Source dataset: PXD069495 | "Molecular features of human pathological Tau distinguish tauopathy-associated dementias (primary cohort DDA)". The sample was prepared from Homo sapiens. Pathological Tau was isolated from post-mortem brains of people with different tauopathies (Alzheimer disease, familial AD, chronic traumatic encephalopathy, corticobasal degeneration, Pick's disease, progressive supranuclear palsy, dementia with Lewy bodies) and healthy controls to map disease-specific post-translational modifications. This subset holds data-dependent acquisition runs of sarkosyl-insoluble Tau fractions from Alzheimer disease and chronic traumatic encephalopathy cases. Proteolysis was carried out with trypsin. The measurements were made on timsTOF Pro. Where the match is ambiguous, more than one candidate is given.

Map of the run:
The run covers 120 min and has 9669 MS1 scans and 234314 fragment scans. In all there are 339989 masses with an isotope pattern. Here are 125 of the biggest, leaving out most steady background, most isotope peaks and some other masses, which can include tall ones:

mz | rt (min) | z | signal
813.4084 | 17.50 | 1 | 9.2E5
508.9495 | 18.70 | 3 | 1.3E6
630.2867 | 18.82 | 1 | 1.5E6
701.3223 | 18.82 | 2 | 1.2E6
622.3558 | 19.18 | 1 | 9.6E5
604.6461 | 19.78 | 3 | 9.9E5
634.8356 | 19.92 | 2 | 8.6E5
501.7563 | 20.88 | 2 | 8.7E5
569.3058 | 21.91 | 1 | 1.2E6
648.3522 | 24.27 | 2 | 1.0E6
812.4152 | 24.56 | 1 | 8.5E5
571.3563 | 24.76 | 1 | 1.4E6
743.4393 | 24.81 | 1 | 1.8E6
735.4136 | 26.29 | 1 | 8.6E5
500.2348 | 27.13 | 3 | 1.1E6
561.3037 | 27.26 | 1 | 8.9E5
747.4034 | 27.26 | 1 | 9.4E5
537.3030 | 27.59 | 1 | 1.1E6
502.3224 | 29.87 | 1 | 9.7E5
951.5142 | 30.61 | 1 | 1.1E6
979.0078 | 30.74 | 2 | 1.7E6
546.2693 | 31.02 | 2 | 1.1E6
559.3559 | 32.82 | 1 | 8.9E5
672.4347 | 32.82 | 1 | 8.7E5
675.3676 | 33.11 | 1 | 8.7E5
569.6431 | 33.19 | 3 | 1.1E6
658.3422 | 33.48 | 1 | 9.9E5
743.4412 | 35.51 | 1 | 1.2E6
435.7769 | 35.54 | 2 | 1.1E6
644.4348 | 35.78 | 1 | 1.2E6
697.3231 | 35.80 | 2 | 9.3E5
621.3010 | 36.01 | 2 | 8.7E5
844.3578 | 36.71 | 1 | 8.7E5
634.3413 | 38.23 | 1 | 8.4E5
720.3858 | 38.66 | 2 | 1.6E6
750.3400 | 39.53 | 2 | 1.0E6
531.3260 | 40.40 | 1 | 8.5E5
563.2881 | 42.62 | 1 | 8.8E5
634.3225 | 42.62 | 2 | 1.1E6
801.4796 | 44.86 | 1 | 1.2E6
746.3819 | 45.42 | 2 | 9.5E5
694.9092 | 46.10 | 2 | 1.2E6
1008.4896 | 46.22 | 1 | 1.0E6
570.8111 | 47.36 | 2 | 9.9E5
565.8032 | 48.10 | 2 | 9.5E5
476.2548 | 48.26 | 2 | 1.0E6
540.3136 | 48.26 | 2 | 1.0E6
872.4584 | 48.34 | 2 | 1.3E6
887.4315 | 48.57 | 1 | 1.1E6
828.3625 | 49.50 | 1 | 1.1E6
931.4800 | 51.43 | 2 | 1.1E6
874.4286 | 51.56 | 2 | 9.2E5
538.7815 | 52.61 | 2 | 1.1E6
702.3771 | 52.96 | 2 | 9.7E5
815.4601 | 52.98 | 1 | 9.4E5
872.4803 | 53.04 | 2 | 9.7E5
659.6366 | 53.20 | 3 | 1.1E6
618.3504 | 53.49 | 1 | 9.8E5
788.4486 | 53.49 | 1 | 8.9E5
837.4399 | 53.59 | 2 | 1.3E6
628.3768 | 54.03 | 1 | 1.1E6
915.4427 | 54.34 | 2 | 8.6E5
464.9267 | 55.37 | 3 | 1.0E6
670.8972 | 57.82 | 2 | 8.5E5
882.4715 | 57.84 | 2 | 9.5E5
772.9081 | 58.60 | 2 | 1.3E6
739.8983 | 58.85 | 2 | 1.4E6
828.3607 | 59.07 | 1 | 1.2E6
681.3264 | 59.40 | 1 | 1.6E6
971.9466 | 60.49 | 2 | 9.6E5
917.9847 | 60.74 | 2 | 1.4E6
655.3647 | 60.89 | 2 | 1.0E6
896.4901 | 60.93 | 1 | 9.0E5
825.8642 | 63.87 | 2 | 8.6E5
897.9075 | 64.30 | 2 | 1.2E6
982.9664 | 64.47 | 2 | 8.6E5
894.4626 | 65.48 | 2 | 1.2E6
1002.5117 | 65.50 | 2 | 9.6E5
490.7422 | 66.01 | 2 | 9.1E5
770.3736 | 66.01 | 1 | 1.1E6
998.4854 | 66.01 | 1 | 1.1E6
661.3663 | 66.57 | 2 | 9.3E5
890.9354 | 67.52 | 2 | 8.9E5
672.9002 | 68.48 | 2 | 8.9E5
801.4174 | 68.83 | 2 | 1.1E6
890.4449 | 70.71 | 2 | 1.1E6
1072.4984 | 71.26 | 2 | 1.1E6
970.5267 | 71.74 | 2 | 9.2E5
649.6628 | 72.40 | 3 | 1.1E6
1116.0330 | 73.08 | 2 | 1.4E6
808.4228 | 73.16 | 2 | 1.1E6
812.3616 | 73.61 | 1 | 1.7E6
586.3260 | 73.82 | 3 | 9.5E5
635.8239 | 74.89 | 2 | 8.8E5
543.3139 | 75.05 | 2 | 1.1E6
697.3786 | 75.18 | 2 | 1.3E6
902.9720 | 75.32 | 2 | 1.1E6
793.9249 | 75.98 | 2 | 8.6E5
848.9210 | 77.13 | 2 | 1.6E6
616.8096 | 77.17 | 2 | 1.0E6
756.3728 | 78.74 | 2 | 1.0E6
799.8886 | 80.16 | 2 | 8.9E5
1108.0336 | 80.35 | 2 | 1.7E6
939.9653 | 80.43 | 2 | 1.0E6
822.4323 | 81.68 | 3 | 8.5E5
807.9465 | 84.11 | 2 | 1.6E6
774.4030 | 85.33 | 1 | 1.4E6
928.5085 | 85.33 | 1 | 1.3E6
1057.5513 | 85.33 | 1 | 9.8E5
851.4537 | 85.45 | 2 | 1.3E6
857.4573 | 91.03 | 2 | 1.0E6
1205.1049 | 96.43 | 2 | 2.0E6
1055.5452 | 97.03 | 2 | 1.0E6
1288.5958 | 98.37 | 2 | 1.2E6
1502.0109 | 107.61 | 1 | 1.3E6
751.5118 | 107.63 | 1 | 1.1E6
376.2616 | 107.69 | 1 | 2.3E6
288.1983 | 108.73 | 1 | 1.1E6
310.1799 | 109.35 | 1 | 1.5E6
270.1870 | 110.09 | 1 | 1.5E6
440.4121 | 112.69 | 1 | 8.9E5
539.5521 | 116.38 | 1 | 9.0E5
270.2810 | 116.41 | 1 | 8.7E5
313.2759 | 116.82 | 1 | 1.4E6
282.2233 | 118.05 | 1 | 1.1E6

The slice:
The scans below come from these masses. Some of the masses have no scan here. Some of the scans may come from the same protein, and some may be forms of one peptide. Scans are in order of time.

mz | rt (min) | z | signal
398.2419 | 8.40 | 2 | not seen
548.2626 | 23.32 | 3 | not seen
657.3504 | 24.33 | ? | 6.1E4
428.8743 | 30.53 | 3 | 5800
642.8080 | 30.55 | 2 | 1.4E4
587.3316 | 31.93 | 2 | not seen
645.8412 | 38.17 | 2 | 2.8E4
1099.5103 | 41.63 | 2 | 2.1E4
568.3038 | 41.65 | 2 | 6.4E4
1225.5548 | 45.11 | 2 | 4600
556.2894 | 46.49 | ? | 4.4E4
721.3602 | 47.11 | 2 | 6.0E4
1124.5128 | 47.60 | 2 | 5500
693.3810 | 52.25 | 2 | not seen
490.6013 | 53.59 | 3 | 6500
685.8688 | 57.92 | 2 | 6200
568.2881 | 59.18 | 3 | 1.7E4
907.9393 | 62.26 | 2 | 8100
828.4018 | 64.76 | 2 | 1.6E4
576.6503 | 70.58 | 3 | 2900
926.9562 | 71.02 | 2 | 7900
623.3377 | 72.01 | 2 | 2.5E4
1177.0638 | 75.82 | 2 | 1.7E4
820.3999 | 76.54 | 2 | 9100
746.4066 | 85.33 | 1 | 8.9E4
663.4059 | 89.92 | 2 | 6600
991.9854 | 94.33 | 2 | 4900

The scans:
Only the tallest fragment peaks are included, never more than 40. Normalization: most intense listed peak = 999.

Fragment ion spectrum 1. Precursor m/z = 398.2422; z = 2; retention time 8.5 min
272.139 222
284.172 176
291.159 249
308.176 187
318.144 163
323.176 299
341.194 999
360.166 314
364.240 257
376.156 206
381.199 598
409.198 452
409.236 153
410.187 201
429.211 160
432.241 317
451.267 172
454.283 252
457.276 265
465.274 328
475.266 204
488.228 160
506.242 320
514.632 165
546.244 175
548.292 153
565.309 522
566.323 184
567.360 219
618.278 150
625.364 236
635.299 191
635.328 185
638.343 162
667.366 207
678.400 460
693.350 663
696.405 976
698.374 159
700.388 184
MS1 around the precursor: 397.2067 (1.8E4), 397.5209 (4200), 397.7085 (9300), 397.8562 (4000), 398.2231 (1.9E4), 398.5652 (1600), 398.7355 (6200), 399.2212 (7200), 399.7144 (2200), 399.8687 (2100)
Peak identities: y3 at 341.194; y4 at 454.283; y5 at 567.360; y6 at 696.405; y6-H2O at 678.400
Potential peptides:
- VELIHGK [moderate, 70%]
Protein: Cytoskeleton-associated protein 5 (CKAP5, Q14008), if the peptide is right

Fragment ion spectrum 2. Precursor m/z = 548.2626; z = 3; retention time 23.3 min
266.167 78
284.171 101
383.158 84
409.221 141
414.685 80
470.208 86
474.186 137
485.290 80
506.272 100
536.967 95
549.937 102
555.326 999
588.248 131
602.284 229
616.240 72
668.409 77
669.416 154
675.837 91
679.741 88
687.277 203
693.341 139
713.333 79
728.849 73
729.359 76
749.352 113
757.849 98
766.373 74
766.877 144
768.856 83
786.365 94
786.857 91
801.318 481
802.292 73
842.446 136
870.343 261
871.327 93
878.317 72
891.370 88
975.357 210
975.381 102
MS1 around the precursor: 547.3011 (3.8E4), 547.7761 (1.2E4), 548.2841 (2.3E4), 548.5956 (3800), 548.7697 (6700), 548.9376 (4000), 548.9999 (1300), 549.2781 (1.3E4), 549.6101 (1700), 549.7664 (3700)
Peak identities: y2 at 284.171; y5 at 555.326; y6 at 668.409; y7 at 842.446; y11²⁺ at 693.341; y12²⁺ at 757.849; y13²⁺ at 786.365; b6 at 687.277; b7 at 801.318; b8 at 975.357; b10²⁺ at 588.248; y12-NH3²⁺ at 749.352; internal SALH at 409.221
Potential peptides:
- AGEEHYNC(+71.04)ISALHK [very strong, 99%]
Protein: ATPase WRNIP1 (WRNIP1, Q96S55)

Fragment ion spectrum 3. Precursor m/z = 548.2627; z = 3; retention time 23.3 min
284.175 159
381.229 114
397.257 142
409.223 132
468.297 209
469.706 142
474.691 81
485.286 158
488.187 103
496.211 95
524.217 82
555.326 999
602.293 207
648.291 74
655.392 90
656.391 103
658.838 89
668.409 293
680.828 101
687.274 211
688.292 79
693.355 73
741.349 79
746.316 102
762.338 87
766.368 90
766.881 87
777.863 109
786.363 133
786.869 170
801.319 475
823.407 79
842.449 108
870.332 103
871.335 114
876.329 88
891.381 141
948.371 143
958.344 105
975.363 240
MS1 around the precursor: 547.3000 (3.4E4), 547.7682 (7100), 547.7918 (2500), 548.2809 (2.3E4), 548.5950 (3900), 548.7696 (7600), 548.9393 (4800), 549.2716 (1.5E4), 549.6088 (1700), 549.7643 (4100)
The same precursor as scan 2 and at about the same time. The peaks in common include that scan's b6, b7, b8, y2, y5, y6, y7 and y13²⁺.
Peak identities: y2 at 284.175; y3 at 397.257; y4 at 468.297; y5 at 555.326; y6 at 668.409; y7 at 842.449; y13²⁺ at 786.363; b5 at 524.217; b6 at 687.274; b7 at 801.319; b8 at 975.363; b8²⁺ at 488.187; y13-NH3²⁺ at 777.863; b8-NH3 at 958.344; internal SALH at 409.223; y13²⁺ 13C at 786.869
Potential peptides:
- AGEEHYNC(+71.04)ISALHK [very strong, 99%]
Protein: ATPase WRNIP1 (WRNIP1, Q96S55)
Another precursor seems to contribute: RLSQIGVENTEENR, charge 3, m/z 548.95; its peaks: b4 at 485.286; b6 at 655.392; y6 at 762.338; y7 at 891.381

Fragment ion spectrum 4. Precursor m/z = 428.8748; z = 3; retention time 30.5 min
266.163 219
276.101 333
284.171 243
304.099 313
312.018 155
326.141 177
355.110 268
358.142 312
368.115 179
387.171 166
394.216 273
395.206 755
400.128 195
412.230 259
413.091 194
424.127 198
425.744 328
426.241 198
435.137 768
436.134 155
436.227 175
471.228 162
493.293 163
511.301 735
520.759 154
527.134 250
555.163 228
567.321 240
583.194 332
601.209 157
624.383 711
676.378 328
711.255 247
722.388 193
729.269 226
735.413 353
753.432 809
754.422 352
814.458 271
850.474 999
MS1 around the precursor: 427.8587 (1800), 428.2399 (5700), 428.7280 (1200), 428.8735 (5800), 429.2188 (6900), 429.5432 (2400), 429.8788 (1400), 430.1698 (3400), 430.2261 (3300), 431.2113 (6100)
Peak identities: y2 at 284.171; y3 at 412.230; y4 at 511.301; y5 at 624.383; y6 at 753.432; y7 at 850.474; y7²⁺ at 425.744; b2 at 304.099; b3 at 435.137; y2-H2O at 266.163; y3-NH3 at 395.206; y4-H2O at 493.293; y6-H2O at 735.413; a2 at 276.101; internal EMP at 358.142; internal MPEL at 471.228
Potential peptides:
- C(+71.04)EMPELVQHK [very strong, 99%]
Protein: Cytoskeleton-associated protein 5 (CKAP5, Q14008)

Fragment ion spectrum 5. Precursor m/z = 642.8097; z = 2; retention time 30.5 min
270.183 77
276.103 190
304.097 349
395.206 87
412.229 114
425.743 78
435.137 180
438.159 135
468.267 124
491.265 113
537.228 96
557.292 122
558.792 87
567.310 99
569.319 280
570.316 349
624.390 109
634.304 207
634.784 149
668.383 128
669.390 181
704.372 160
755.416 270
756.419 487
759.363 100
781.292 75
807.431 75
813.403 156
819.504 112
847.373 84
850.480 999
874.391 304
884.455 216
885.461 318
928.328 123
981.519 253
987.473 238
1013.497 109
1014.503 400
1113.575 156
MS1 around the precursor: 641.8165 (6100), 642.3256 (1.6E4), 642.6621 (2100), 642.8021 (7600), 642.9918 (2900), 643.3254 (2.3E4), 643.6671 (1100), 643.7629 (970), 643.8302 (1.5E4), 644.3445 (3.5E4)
The same neutral mass as scan 4, at another charge and at about the same time. Shared peaks include scan 4's b2, b3, y3, y5, y7 and y7²⁺.
Peak identities: y3 at 412.229; y5 at 624.390; y7 at 850.480; y7²⁺ at 425.743; y8 at 981.519; y8²⁺ at 491.265; b2 at 304.097; b3 at 435.137; y3-NH3 at 395.206; a2 at 276.103; internal PELVQ at 567.310; internal PELVQH at 704.372
Potential peptides:
- C(+71.04)EMPELVQHK [strong, 90%]
Protein: Cytoskeleton-associated protein 5 (CKAP5, Q14008)
Another precursor seems to contribute: GIVEESVTGVHR, charge 2, m/z 641.84; its peaks: b3 at 270.183; y4 at 468.267; y5 at 569.319; y6 at 668.383; y7 at 755.416; y8 at 884.455; y9 at 1013.497

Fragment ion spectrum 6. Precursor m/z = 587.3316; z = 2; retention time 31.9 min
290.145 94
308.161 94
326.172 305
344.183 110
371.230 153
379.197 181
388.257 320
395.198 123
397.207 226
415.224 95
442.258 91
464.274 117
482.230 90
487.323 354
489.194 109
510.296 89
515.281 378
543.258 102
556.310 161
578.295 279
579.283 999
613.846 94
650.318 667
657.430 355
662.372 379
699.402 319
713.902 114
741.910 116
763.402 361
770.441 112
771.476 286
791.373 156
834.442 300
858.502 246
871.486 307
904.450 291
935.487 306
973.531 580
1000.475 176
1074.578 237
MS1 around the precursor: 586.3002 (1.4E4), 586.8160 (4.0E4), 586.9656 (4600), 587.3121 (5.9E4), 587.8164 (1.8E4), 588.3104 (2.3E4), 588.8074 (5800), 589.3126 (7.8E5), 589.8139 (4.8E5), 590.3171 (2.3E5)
Peak identities: y3 at 388.257; y4 at 487.323; y6 at 657.430; y7 at 771.476; y8 at 858.502; y9 at 973.531; y10 at 1074.578; y3-NH3 at 371.230
Potential peptides:
- VTDSNAVVQLK [very strong, 99%]
Protein: Cytoskeleton-associated protein 5 (CKAP5, Q14008)

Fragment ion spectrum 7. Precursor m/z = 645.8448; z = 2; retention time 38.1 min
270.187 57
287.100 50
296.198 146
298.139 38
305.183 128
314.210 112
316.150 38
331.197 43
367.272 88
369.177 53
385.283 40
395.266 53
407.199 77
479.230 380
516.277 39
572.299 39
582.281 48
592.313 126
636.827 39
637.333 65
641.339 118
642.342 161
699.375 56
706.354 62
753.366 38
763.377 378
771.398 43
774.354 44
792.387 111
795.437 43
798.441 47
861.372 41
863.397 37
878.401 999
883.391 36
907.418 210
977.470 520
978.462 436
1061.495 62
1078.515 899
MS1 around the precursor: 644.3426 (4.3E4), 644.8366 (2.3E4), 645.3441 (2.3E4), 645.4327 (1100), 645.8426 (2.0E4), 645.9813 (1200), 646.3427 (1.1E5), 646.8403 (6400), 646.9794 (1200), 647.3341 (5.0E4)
Peak identities: y3 at 305.183; y4 at 479.230; y5 at 592.313; y6 at 706.354; y7 at 763.377; y8 at 878.401; y9 at 977.470; y10 at 1078.515; b3 at 314.210; b7 at 699.375; y8-NH3 at 861.372; y10-NH3 at 1061.495; b3-H2O at 296.198; b4-H2O at 395.266; b8-NH3 at 795.437; p-H2O²⁺ at 636.827; p-NH3²⁺ at 637.333; internal DGN at 287.100; internal TVD-H2O at 298.139; internal TVD at 316.150
Potential peptides:
- VITVDGNIC(+71.04)TGK [very strong, 99%]
Protein: NADH dehydrogenase [ubiquinone] 1 alpha subcomplex subunit 10, mitochondrial (NDUFA10, O95299)

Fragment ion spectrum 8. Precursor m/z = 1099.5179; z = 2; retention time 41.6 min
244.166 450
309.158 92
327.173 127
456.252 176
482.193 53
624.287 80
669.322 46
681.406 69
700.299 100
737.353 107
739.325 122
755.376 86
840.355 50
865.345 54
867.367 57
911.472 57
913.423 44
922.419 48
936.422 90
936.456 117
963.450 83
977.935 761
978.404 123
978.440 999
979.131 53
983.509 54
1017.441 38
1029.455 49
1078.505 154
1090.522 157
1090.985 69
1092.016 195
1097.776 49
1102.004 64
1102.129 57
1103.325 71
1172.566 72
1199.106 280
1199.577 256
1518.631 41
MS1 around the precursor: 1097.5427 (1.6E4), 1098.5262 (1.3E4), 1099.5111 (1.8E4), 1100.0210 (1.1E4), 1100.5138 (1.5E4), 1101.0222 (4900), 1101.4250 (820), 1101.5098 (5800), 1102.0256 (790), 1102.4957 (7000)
Peak identities: y2 at 244.166; y4 at 456.252; y6 at 681.406; y8 at 911.472; y11 at 1172.566; y17²⁺ at 936.422; b4 at 327.173; b7 at 624.287; b8 at 739.325; b19²⁺ at 977.935; y18-NH3²⁺ at 963.450; b4-H2O at 309.158; b20-H2O²⁺ at 1017.441; p-H2O²⁺ at 1090.522; p-NH3²⁺ at 1090.985; internal PAEDC(+71.04)I at 700.299; b19²⁺ 13C at 978.440
Potential peptides:
- PASAPAEDC(+71.04)ISSSTEPKPDPK [strong, 85%]
Protein: Cytoskeleton-associated protein 5 (CKAP5, Q14008)

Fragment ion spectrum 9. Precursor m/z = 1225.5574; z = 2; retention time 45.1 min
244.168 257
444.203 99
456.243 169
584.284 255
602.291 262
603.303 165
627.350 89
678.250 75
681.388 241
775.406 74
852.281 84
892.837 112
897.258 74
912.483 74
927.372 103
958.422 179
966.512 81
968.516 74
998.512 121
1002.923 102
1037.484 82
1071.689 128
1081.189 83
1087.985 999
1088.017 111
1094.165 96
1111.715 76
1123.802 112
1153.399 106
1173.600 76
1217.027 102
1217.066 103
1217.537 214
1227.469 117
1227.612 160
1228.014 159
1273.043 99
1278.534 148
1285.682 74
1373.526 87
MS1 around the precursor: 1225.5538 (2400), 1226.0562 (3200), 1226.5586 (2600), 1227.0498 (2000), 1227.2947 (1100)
Peak identities: y2 at 244.168; y4 at 456.243; y6 at 681.388; y9 at 998.512; y12 at 1285.682; y21²⁺ at 1087.985; b6 at 602.291; b12 at 1278.534; b6-H2O at 584.284; p-NH3²⁺ at 1217.027; p-NH3²⁺ 13C at 1217.537
Potential peptides:
- FQPASAPAEDC(+47.98)ISSSTEPKPDPK [very weak, 35%]
Protein: Cytoskeleton-associated protein 5 (CKAP5, Q14008), if the peptide is right

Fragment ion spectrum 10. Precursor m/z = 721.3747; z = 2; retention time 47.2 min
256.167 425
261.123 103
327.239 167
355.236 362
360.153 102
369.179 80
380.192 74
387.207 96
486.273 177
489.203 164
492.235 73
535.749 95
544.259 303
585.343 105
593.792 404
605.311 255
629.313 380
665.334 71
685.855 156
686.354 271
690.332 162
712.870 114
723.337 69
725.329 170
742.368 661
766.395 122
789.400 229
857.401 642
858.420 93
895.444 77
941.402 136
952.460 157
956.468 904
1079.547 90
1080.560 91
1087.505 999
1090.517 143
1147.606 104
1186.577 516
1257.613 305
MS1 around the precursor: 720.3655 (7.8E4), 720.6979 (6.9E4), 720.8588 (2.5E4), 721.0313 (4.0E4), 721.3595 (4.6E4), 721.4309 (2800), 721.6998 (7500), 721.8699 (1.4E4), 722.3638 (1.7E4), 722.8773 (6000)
Peak identities: y4 at 492.235; y5 at 605.311; y6 at 742.368; y7 at 857.401; y8 at 956.468; y9 at 1087.505; y9²⁺ at 544.259; y10 at 1186.577; y10²⁺ at 593.792; y11 at 1257.613; y11²⁺ at 629.313; y12²⁺ at 685.855; b3 at 256.167; b4 at 355.236; b5 at 486.273; b6 at 585.343; b10 at 1079.547; y9-NH3²⁺ at 535.749; a4 at 327.239; p-NH3²⁺ at 712.870; internal HLE at 380.192
Potential peptides:
- ALAVMVDHLESEK [very strong, 99%]
Protein: Cytoskeleton-associated protein 5 (CKAP5, Q14008)

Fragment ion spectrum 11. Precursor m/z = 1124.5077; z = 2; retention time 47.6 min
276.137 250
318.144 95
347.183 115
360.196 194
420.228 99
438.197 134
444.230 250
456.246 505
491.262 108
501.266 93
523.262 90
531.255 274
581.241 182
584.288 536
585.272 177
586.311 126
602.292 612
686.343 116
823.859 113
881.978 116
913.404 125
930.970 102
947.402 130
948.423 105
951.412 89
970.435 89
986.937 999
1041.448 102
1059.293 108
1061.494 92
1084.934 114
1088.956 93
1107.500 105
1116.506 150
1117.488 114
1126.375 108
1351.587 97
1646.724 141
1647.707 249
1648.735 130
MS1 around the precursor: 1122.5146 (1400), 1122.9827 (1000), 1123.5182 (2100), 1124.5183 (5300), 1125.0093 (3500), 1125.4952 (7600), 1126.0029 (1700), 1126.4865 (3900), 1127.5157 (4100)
Peak identities: y4 at 456.246; y6 at 686.343; y15 at 1646.724; y15²⁺ at 823.859; y19²⁺ at 986.937; b2 at 276.137; b4 at 444.230; b5 at 531.255; b6 at 602.292; b6-H2O at 584.288; b6-NH3 at 585.272
Potential peptides:
- FQPASAPAEDC(+71.04)ISSSTEPKPD [strong, 90%]
Protein: Cytoskeleton-associated protein 5 (CKAP5, Q14008)

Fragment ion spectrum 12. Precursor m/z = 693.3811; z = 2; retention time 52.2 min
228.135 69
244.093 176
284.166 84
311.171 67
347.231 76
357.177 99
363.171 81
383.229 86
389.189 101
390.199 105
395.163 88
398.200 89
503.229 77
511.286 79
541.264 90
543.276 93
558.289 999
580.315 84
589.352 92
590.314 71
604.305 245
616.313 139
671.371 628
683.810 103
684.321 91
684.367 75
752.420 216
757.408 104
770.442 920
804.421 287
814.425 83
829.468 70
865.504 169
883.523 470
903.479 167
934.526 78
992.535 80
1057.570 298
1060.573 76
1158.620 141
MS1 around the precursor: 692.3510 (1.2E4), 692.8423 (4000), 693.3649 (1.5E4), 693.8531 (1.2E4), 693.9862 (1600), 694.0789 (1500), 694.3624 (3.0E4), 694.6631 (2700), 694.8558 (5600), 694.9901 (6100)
Peak identities: y3 at 390.199; y5 at 558.289; y6 at 671.371; y7 at 770.442; y8 at 883.523; y9 at 1057.570; y10 at 1158.620; b3 at 228.135; b5 at 503.229; b6 at 616.313; y5-NH3 at 541.264; b4-H2O at 311.171; p-H2O²⁺ at 684.367; internal TC(+71.04)I at 389.189
Potential peptides:
- AGVTC(+71.04)IVLPAENK [very strong, 99%]
Protein: Lon protease homolog, mitochondrial (LONP1, P36776)
Another precursor seems to contribute: DAGLQVSLGAAETR, charge 2, m/z 694.37; its peaks: b3 at 244.093; b4 at 357.177; y6 at 604.305; y8 at 804.421

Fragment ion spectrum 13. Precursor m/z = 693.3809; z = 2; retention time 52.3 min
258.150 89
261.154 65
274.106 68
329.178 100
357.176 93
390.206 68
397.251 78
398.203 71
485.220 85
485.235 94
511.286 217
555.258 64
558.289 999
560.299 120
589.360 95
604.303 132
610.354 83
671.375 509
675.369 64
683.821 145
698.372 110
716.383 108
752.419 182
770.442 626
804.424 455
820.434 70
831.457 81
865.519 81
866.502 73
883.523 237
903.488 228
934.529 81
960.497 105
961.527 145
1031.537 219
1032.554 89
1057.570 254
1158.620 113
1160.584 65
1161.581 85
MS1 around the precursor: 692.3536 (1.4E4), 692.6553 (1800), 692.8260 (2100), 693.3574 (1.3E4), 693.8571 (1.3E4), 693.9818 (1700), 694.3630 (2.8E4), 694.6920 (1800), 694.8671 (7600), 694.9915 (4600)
Same precursor as scan 12 and at about the same time. Recurring here: scan 12's y5, y6, y7, y8, y9 and y10.
Peak identities: y2 at 261.154; y5 at 558.289; y6 at 671.375; y7 at 770.442; y8 at 883.523; y9 at 1057.570; y10 at 1158.620; b4 at 329.178; y8-H2O at 865.519; y8-NH3 at 866.502; b5-H2O at 485.220
Potential peptides:
- AGVTC(+71.04)IVLPAENK [very strong, 99%]
Protein: Lon protease homolog, mitochondrial (LONP1, P36776)
Another precursor seems to contribute: DAGLQVSLGAAETR, charge 2, m/z 694.37; its peaks: b4 at 357.176; b5 at 485.235; y6 at 604.303; y8 at 804.424; y9 at 903.488

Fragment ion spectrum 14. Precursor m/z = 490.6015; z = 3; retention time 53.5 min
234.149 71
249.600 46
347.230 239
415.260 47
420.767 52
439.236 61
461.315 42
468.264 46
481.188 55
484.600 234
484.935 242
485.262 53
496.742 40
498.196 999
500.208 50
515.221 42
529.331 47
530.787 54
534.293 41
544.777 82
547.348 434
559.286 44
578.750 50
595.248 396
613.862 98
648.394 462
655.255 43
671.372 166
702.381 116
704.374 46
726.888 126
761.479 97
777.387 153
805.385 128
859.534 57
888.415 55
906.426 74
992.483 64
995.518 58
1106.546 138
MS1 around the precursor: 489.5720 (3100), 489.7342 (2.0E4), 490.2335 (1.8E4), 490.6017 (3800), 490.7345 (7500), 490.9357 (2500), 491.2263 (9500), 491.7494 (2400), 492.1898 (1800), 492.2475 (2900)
Peak identities: y2 at 234.149; y3 at 347.230; y5 at 547.348; y6 at 648.394; y7 at 761.479; y11²⁺ at 613.862; y12²⁺ at 671.372; b4 at 515.221; y5-H2O at 529.331; y8-H2O²⁺ at 420.767; b4-NH3 at 498.196; b4-NH3²⁺ at 249.600; b5-NH3 at 595.248; b7-NH3 at 805.385; b8-NH3 at 906.426; b9-H2O at 992.483; b9-H2O²⁺ at 496.742; b10-NH3 at 1106.546; p-H2O³⁺ at 484.600; p-NH3³⁺ at 484.935
Potential peptides:
- QDDRPPLTSLLSK [very strong, 99%]
Protein: Cytoskeleton-associated protein 5 (CKAP5, Q14008)

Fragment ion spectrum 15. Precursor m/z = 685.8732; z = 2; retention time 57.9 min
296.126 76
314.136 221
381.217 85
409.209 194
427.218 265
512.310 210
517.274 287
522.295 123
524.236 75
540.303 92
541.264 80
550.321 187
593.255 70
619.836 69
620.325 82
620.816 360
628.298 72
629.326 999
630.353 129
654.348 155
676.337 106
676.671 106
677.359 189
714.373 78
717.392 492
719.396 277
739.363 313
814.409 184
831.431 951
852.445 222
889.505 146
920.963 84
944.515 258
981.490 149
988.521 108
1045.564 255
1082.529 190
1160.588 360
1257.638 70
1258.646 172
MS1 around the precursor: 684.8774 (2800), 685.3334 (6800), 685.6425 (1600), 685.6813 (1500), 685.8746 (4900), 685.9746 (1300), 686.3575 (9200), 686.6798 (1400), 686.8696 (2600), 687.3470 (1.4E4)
Peak identities: y4 at 517.274; y5 at 630.353; y6 at 717.392; y7 at 831.431; y8 at 944.515; y9 at 1045.564; y10 at 1160.588; y11 at 1257.638; y11²⁺ at 629.326; b4 at 427.218; b5 at 540.303; b6 at 654.348; y7-NH3 at 814.409; y11-H2O²⁺ at 620.325; y11-NH3²⁺ at 620.816; b4-H2O at 409.209; b5-H2O at 522.295; a5 at 512.310; p-NH3²⁺ at 677.359; internal PDT-H2O at 296.126; internal PDT at 314.136; internal PDTIN at 541.264
Potential peptides:
- LPDTINSINLDR [very strong, 99%]
Protein: Cytoskeleton-associated protein 5 (CKAP5, Q14008)

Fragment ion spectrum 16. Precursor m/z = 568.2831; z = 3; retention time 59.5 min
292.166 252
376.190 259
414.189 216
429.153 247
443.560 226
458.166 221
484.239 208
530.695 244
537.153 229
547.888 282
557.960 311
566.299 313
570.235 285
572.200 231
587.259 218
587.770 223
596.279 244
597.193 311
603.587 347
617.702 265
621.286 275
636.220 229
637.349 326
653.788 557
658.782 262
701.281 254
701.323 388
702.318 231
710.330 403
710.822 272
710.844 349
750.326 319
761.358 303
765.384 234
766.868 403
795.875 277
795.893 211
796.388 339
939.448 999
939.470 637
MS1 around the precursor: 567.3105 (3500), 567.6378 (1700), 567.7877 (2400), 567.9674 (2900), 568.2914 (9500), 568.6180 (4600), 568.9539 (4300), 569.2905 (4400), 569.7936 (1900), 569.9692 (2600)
Peak identities: y6 at 765.384; y8 at 939.448; y10²⁺ at 596.279; y11²⁺ at 653.788; y12²⁺ at 710.330; y13²⁺ at 766.868; y10-H2O²⁺ at 587.259; y10-NH3²⁺ at 587.770; y12-H2O²⁺ at 701.323
Potential peptides:
- LGLLDN(+0.98)HSSEFNVTR [moderate, 80%]
Protein: Lon protease homolog, mitochondrial (LONP1, P36776), if the peptide is right

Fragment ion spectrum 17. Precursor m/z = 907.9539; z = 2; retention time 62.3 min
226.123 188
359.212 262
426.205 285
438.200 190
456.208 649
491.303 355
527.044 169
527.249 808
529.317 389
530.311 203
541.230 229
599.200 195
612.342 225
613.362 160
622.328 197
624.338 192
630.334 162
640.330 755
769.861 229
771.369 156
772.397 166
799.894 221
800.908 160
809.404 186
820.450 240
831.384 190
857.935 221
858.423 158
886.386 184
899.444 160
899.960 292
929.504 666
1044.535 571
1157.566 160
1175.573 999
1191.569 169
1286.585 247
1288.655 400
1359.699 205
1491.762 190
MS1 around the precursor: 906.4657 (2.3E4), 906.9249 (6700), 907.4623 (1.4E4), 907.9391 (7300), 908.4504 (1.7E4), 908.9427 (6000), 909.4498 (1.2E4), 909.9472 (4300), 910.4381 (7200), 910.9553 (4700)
Peak identities: y5 at 529.317; y9 at 929.504; y10 at 1044.535; y11 at 1175.573; y12 at 1288.655; y13 at 1359.699; b4 at 456.208; b5 at 527.249; b6 at 640.330; b7 at 771.369; b8 at 886.386; b12 at 1286.585; y11-H2O at 1157.566; y15-H2O²⁺ at 799.894; b4-H2O at 438.200; b6-H2O at 622.328; p-NH3²⁺ at 899.444
Potential peptides:
- TPQEAIMDGTEIAVSPR [strong, 90%]
Protein: E3 ubiquitin-protein ligase RING1 (RING1, Q06587)

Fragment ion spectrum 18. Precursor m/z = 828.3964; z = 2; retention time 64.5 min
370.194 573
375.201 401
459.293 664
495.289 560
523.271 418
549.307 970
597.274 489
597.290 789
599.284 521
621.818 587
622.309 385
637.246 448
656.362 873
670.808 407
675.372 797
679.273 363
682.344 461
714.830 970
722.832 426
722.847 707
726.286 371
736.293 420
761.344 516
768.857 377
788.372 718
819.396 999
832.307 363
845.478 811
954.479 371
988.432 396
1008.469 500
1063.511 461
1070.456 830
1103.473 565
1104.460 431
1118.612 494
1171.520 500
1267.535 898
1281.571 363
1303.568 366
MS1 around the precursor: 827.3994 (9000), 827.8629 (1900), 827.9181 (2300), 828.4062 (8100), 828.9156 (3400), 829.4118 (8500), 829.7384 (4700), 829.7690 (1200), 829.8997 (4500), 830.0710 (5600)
Peak identities: y4 at 459.293; y6 at 675.372; y8 at 845.478; y11 at 1281.571; y12²⁺ at 714.830; b3 at 375.201; p-H2O²⁺ at 819.396
Potential peptides:
- NLFDM(+15.99)C(+71.04)GISEAQLK [strong, 90%]
Protein: Actin nucleation-promoting factor WASL (WASL, O00401)

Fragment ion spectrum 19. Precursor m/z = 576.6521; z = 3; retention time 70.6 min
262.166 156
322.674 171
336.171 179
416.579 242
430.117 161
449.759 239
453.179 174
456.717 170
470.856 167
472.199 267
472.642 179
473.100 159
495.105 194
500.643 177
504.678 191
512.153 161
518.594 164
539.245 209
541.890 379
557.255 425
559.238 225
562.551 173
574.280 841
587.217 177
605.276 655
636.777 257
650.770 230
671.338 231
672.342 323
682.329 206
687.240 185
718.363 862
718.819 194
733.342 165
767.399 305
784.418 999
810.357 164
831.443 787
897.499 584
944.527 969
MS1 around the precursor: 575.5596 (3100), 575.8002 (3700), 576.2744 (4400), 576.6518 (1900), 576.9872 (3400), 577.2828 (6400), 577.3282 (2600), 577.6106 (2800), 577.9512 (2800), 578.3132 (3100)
Peak identities: y5 at 605.276; y6 at 718.363; y7 at 831.443; y8 at 944.527; b5 at 574.280; b6 at 671.338; b6²⁺ at 336.171; b7 at 784.418; b8 at 897.499; b5-NH3 at 557.255; b7-NH3 at 767.399
Potential peptides:
- TKTENPLILIDEVDK [strong, 90%]
Protein: Lon protease homolog, mitochondrial (LONP1, P36776)

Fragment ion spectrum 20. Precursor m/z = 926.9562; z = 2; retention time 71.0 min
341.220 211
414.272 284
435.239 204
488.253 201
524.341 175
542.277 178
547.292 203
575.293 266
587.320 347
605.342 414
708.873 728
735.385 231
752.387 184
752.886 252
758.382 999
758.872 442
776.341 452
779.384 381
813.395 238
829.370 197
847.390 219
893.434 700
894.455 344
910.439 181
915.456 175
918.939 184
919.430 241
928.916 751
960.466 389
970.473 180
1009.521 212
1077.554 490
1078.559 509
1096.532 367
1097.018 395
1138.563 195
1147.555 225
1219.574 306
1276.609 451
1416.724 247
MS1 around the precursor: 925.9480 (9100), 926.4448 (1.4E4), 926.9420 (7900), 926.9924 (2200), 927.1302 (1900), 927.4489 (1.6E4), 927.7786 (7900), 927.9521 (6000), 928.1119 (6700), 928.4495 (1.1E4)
Peak identities: y3 at 435.239; y5 at 605.342; y6 at 779.384; y7 at 893.434; y9 at 1077.554; y12 at 1416.724; y12²⁺ at 708.873; y13²⁺ at 752.387; b7 at 776.341; b8 at 847.390; b9 at 960.466; y10-NH3²⁺ at 587.320; b8-H2O at 829.370; y13²⁺ 13C at 752.886; y9 13C at 1078.559
Potential peptides:
- GYESPEIALNC(+71.04)GIM(+15.99)LR [very strong, 99%]
Protein: Calcium-binding protein 39 (CAB39, Q9Y376)

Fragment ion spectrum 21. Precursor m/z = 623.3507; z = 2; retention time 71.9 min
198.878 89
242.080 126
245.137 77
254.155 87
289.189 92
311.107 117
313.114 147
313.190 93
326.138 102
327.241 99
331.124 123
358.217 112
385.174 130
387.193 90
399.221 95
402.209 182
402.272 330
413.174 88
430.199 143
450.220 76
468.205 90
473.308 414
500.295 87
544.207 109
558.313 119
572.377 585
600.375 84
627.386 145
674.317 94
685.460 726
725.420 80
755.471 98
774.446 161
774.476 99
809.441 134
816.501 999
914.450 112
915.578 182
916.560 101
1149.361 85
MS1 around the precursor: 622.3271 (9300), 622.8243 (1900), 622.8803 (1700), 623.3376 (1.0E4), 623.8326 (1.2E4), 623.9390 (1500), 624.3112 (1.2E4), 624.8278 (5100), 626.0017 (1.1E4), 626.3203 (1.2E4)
Peak identities: y3 at 289.189; y4 at 402.272; y5 at 473.308; y6 at 572.377; y7 at 685.460; y8 at 816.501; y9 at 915.578; b3 at 331.124; b4 at 430.199; b6 at 674.317; b3-H2O at 313.114; b5-NH3 at 544.207
Potential peptides:
- DTNVMLVALAAK [very strong, 99%]
Protein: Cytoskeleton-associated protein 5 (CKAP5, Q14008)

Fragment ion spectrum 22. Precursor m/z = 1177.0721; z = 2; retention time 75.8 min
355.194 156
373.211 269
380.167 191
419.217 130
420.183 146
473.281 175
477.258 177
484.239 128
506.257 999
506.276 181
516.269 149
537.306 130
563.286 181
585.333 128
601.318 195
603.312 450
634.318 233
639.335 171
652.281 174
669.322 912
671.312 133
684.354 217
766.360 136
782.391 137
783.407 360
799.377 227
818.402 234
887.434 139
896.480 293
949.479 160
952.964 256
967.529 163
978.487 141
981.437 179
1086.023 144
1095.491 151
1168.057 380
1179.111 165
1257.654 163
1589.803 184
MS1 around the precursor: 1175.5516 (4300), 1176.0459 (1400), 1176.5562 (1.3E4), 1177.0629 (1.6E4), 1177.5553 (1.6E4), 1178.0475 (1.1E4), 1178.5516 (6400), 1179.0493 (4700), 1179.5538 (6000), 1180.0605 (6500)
Peak identities: y5 at 603.312; y7 at 887.434; y17²⁺ at 952.964; b5 at 563.286; b6 at 634.318; b9 at 949.479; p-H2O²⁺ at 1168.057; internal HQN at 380.167
Potential peptides:
- AITYNAMLAETSTVFHQNDVK [strong, 90%]
Protein: Transmembrane protein 70, mitochondrial (TMEM70, Q9BUB7)

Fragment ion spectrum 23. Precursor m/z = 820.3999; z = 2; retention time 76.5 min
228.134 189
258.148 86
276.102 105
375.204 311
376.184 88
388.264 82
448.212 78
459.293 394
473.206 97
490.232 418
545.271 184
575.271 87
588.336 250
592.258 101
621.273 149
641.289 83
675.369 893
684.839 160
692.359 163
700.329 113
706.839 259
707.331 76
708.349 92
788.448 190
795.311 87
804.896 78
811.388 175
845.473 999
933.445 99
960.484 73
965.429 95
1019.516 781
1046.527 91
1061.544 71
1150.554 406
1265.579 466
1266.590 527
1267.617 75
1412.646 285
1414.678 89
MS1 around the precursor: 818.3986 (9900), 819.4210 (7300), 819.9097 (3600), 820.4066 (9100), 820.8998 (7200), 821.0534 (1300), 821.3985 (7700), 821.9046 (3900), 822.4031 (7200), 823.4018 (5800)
Relative to scan 18, this peptide measures about 15.99 Da lighter. Shared peaks include that scan's b3, y4, y6 and y8. Shifted by that mass, divided by the ion's charge: scan 18's y11 to 1265.579, y12²⁺ to 706.839.
Peak identities: y4 at 459.293; y5 at 588.336; y6 at 675.369; y7 at 788.448; y8 at 845.473; y9 at 1019.516; y10 at 1150.554; y11 at 1265.579; y12 at 1412.646; y12²⁺ at 706.839; b2 at 228.134; b3 at 375.204; b4 at 490.232; b5 at 621.273; b6 at 795.311; b8 at 965.429; b4-NH3 at 473.206; p-H2O²⁺ at 811.388; internal LFD at 376.184; y11 13C at 1266.590
Potential peptides:
- NLFDMC(+71.04)GISEAQLK [very strong, 99%]
Protein: Actin nucleation-promoting factor WASL (WASL, O00401)

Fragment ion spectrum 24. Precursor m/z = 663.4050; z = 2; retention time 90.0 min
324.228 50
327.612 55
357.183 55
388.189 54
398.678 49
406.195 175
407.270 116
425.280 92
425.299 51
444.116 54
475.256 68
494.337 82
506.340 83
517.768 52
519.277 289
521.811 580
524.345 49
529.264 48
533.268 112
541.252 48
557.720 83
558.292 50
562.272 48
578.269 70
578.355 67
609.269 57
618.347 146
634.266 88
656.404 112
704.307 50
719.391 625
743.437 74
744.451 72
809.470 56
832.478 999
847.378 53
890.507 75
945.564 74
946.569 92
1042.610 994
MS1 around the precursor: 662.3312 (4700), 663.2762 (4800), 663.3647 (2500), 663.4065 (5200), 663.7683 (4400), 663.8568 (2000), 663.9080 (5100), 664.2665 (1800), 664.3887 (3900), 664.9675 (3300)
Peak identities: y4 at 406.195; y5 at 519.277; y6 at 618.347; y7 at 719.391; y8 at 832.478; y9 at 945.564; y10 at 1042.610; y10²⁺ at 521.811; y11²⁺ at 578.355; b5 at 494.337; internal IPI at 324.228; internal PIITV at 524.345
Potential peptides:
- LGIPIITVLGDSK [very strong, 99%]
Protein: Cytoskeleton-associated protein 5 (CKAP5, Q14008)

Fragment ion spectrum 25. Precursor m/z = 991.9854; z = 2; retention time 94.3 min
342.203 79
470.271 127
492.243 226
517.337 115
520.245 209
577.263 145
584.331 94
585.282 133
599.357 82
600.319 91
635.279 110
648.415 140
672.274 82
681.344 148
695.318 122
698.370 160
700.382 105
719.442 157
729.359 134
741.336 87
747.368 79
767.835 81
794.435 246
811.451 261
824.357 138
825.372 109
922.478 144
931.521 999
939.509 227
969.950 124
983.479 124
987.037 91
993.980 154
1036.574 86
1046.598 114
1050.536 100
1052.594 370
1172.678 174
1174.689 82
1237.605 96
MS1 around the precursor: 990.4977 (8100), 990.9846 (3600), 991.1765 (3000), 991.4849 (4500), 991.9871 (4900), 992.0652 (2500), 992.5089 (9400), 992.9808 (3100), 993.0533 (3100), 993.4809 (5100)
Peak identities: y7 at 695.318; y8 at 824.357; y10 at 1050.536; b5 at 520.245; b6 at 577.263; b8 at 747.368; b8-H2O at 729.359; a5 at 492.243; p-NH3²⁺ at 983.479
Potential peptides:
- DFSGIGGLGELLESSSEASK [strong, 90%]
Protein: Sodium channel protein type 3 subunit alpha (SCN3A, Q9NY46)
Another precursor seems to contribute: LLDLENIQIPDAPPPIPK, charge 2, m/z 992.06; its peaks: b3 at 342.203; b5 at 584.331; b6 at 698.370; y7 at 719.442; y9 at 931.521; b9 at 1052.594

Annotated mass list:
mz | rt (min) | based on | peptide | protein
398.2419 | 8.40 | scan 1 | VELIHGK (uncertain) | CKAP5, if the peptide is right
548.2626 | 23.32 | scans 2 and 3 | AGEEHYNC(+71.04)ISALHK | WRNIP1
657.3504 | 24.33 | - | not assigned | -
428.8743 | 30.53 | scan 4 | C(+71.04)EMPELVQHK | CKAP5
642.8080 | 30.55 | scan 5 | C(+71.04)EMPELVQHK | CKAP5
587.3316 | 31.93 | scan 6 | VTDSNAVVQLK | CKAP5
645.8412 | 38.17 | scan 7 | VITVDGNIC(+71.04)TGK | NDUFA10
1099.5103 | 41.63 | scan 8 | PASAPAEDC(+71.04)ISSSTEPKPDPK | CKAP5
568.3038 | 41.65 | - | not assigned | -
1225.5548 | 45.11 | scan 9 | FQPASAPAEDC(+47.98)ISSSTEPKPDPK (only a guess) | CKAP5, if the peptide is right
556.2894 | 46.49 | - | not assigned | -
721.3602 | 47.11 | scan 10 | ALAVMVDHLESEK | CKAP5
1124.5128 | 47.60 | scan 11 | FQPASAPAEDC(+71.04)ISSSTEPKPD | CKAP5
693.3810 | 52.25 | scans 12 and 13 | AGVTC(+71.04)IVLPAENK | LONP1
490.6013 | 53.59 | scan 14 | QDDRPPLTSLLSK | CKAP5
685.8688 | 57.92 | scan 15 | LPDTINSINLDR | CKAP5
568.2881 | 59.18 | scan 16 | LGLLDN(+0.98)HSSEFNVTR (uncertain) | LONP1, if the peptide is right
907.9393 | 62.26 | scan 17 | TPQEAIMDGTEIAVSPR | RING1
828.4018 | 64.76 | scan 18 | NLFDM(+15.99)C(+71.04)GISEAQLK | WASL
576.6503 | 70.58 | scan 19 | TKTENPLILIDEVDK | LONP1
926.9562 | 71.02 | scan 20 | GYESPEIALNC(+71.04)GIM(+15.99)LR | CAB39
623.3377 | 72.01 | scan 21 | DTNVMLVALAAK | CKAP5
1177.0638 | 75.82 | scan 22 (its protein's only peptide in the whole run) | AITYNAMLAETSTVFHQNDVK | TMEM70 (rests on one peptide)
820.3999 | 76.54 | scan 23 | NLFDMC(+71.04)GISEAQLK | WASL
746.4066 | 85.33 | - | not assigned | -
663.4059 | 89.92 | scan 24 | LGIPIITVLGDSK | CKAP5
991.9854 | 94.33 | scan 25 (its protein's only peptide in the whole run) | DFSGIGGLGELLESSSEASK | SCN3A (rests on one peptide)

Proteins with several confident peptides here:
- Scans 4, 5, 6, 8, 10, 11, 14, 15, 21 and 24: 9 peptides of Cytoskeleton-associated protein 5 (CKAP5, Q14008). These scans cover residues 57-67, 331-342, 942-954, 1103-1125, 1223-1235, 1500-1509, 1720-1731 and 1953-1965 of its 2032 residues. Scans 1 and 9 may belong here too.
- Scans 12, 13 and 19: 2 peptides of Lon protease homolog, mitochondrial (LONP1, P36776). These scans cover residues 580-594 and 905-917 of its 959 residues. Scan 16 may belong here too.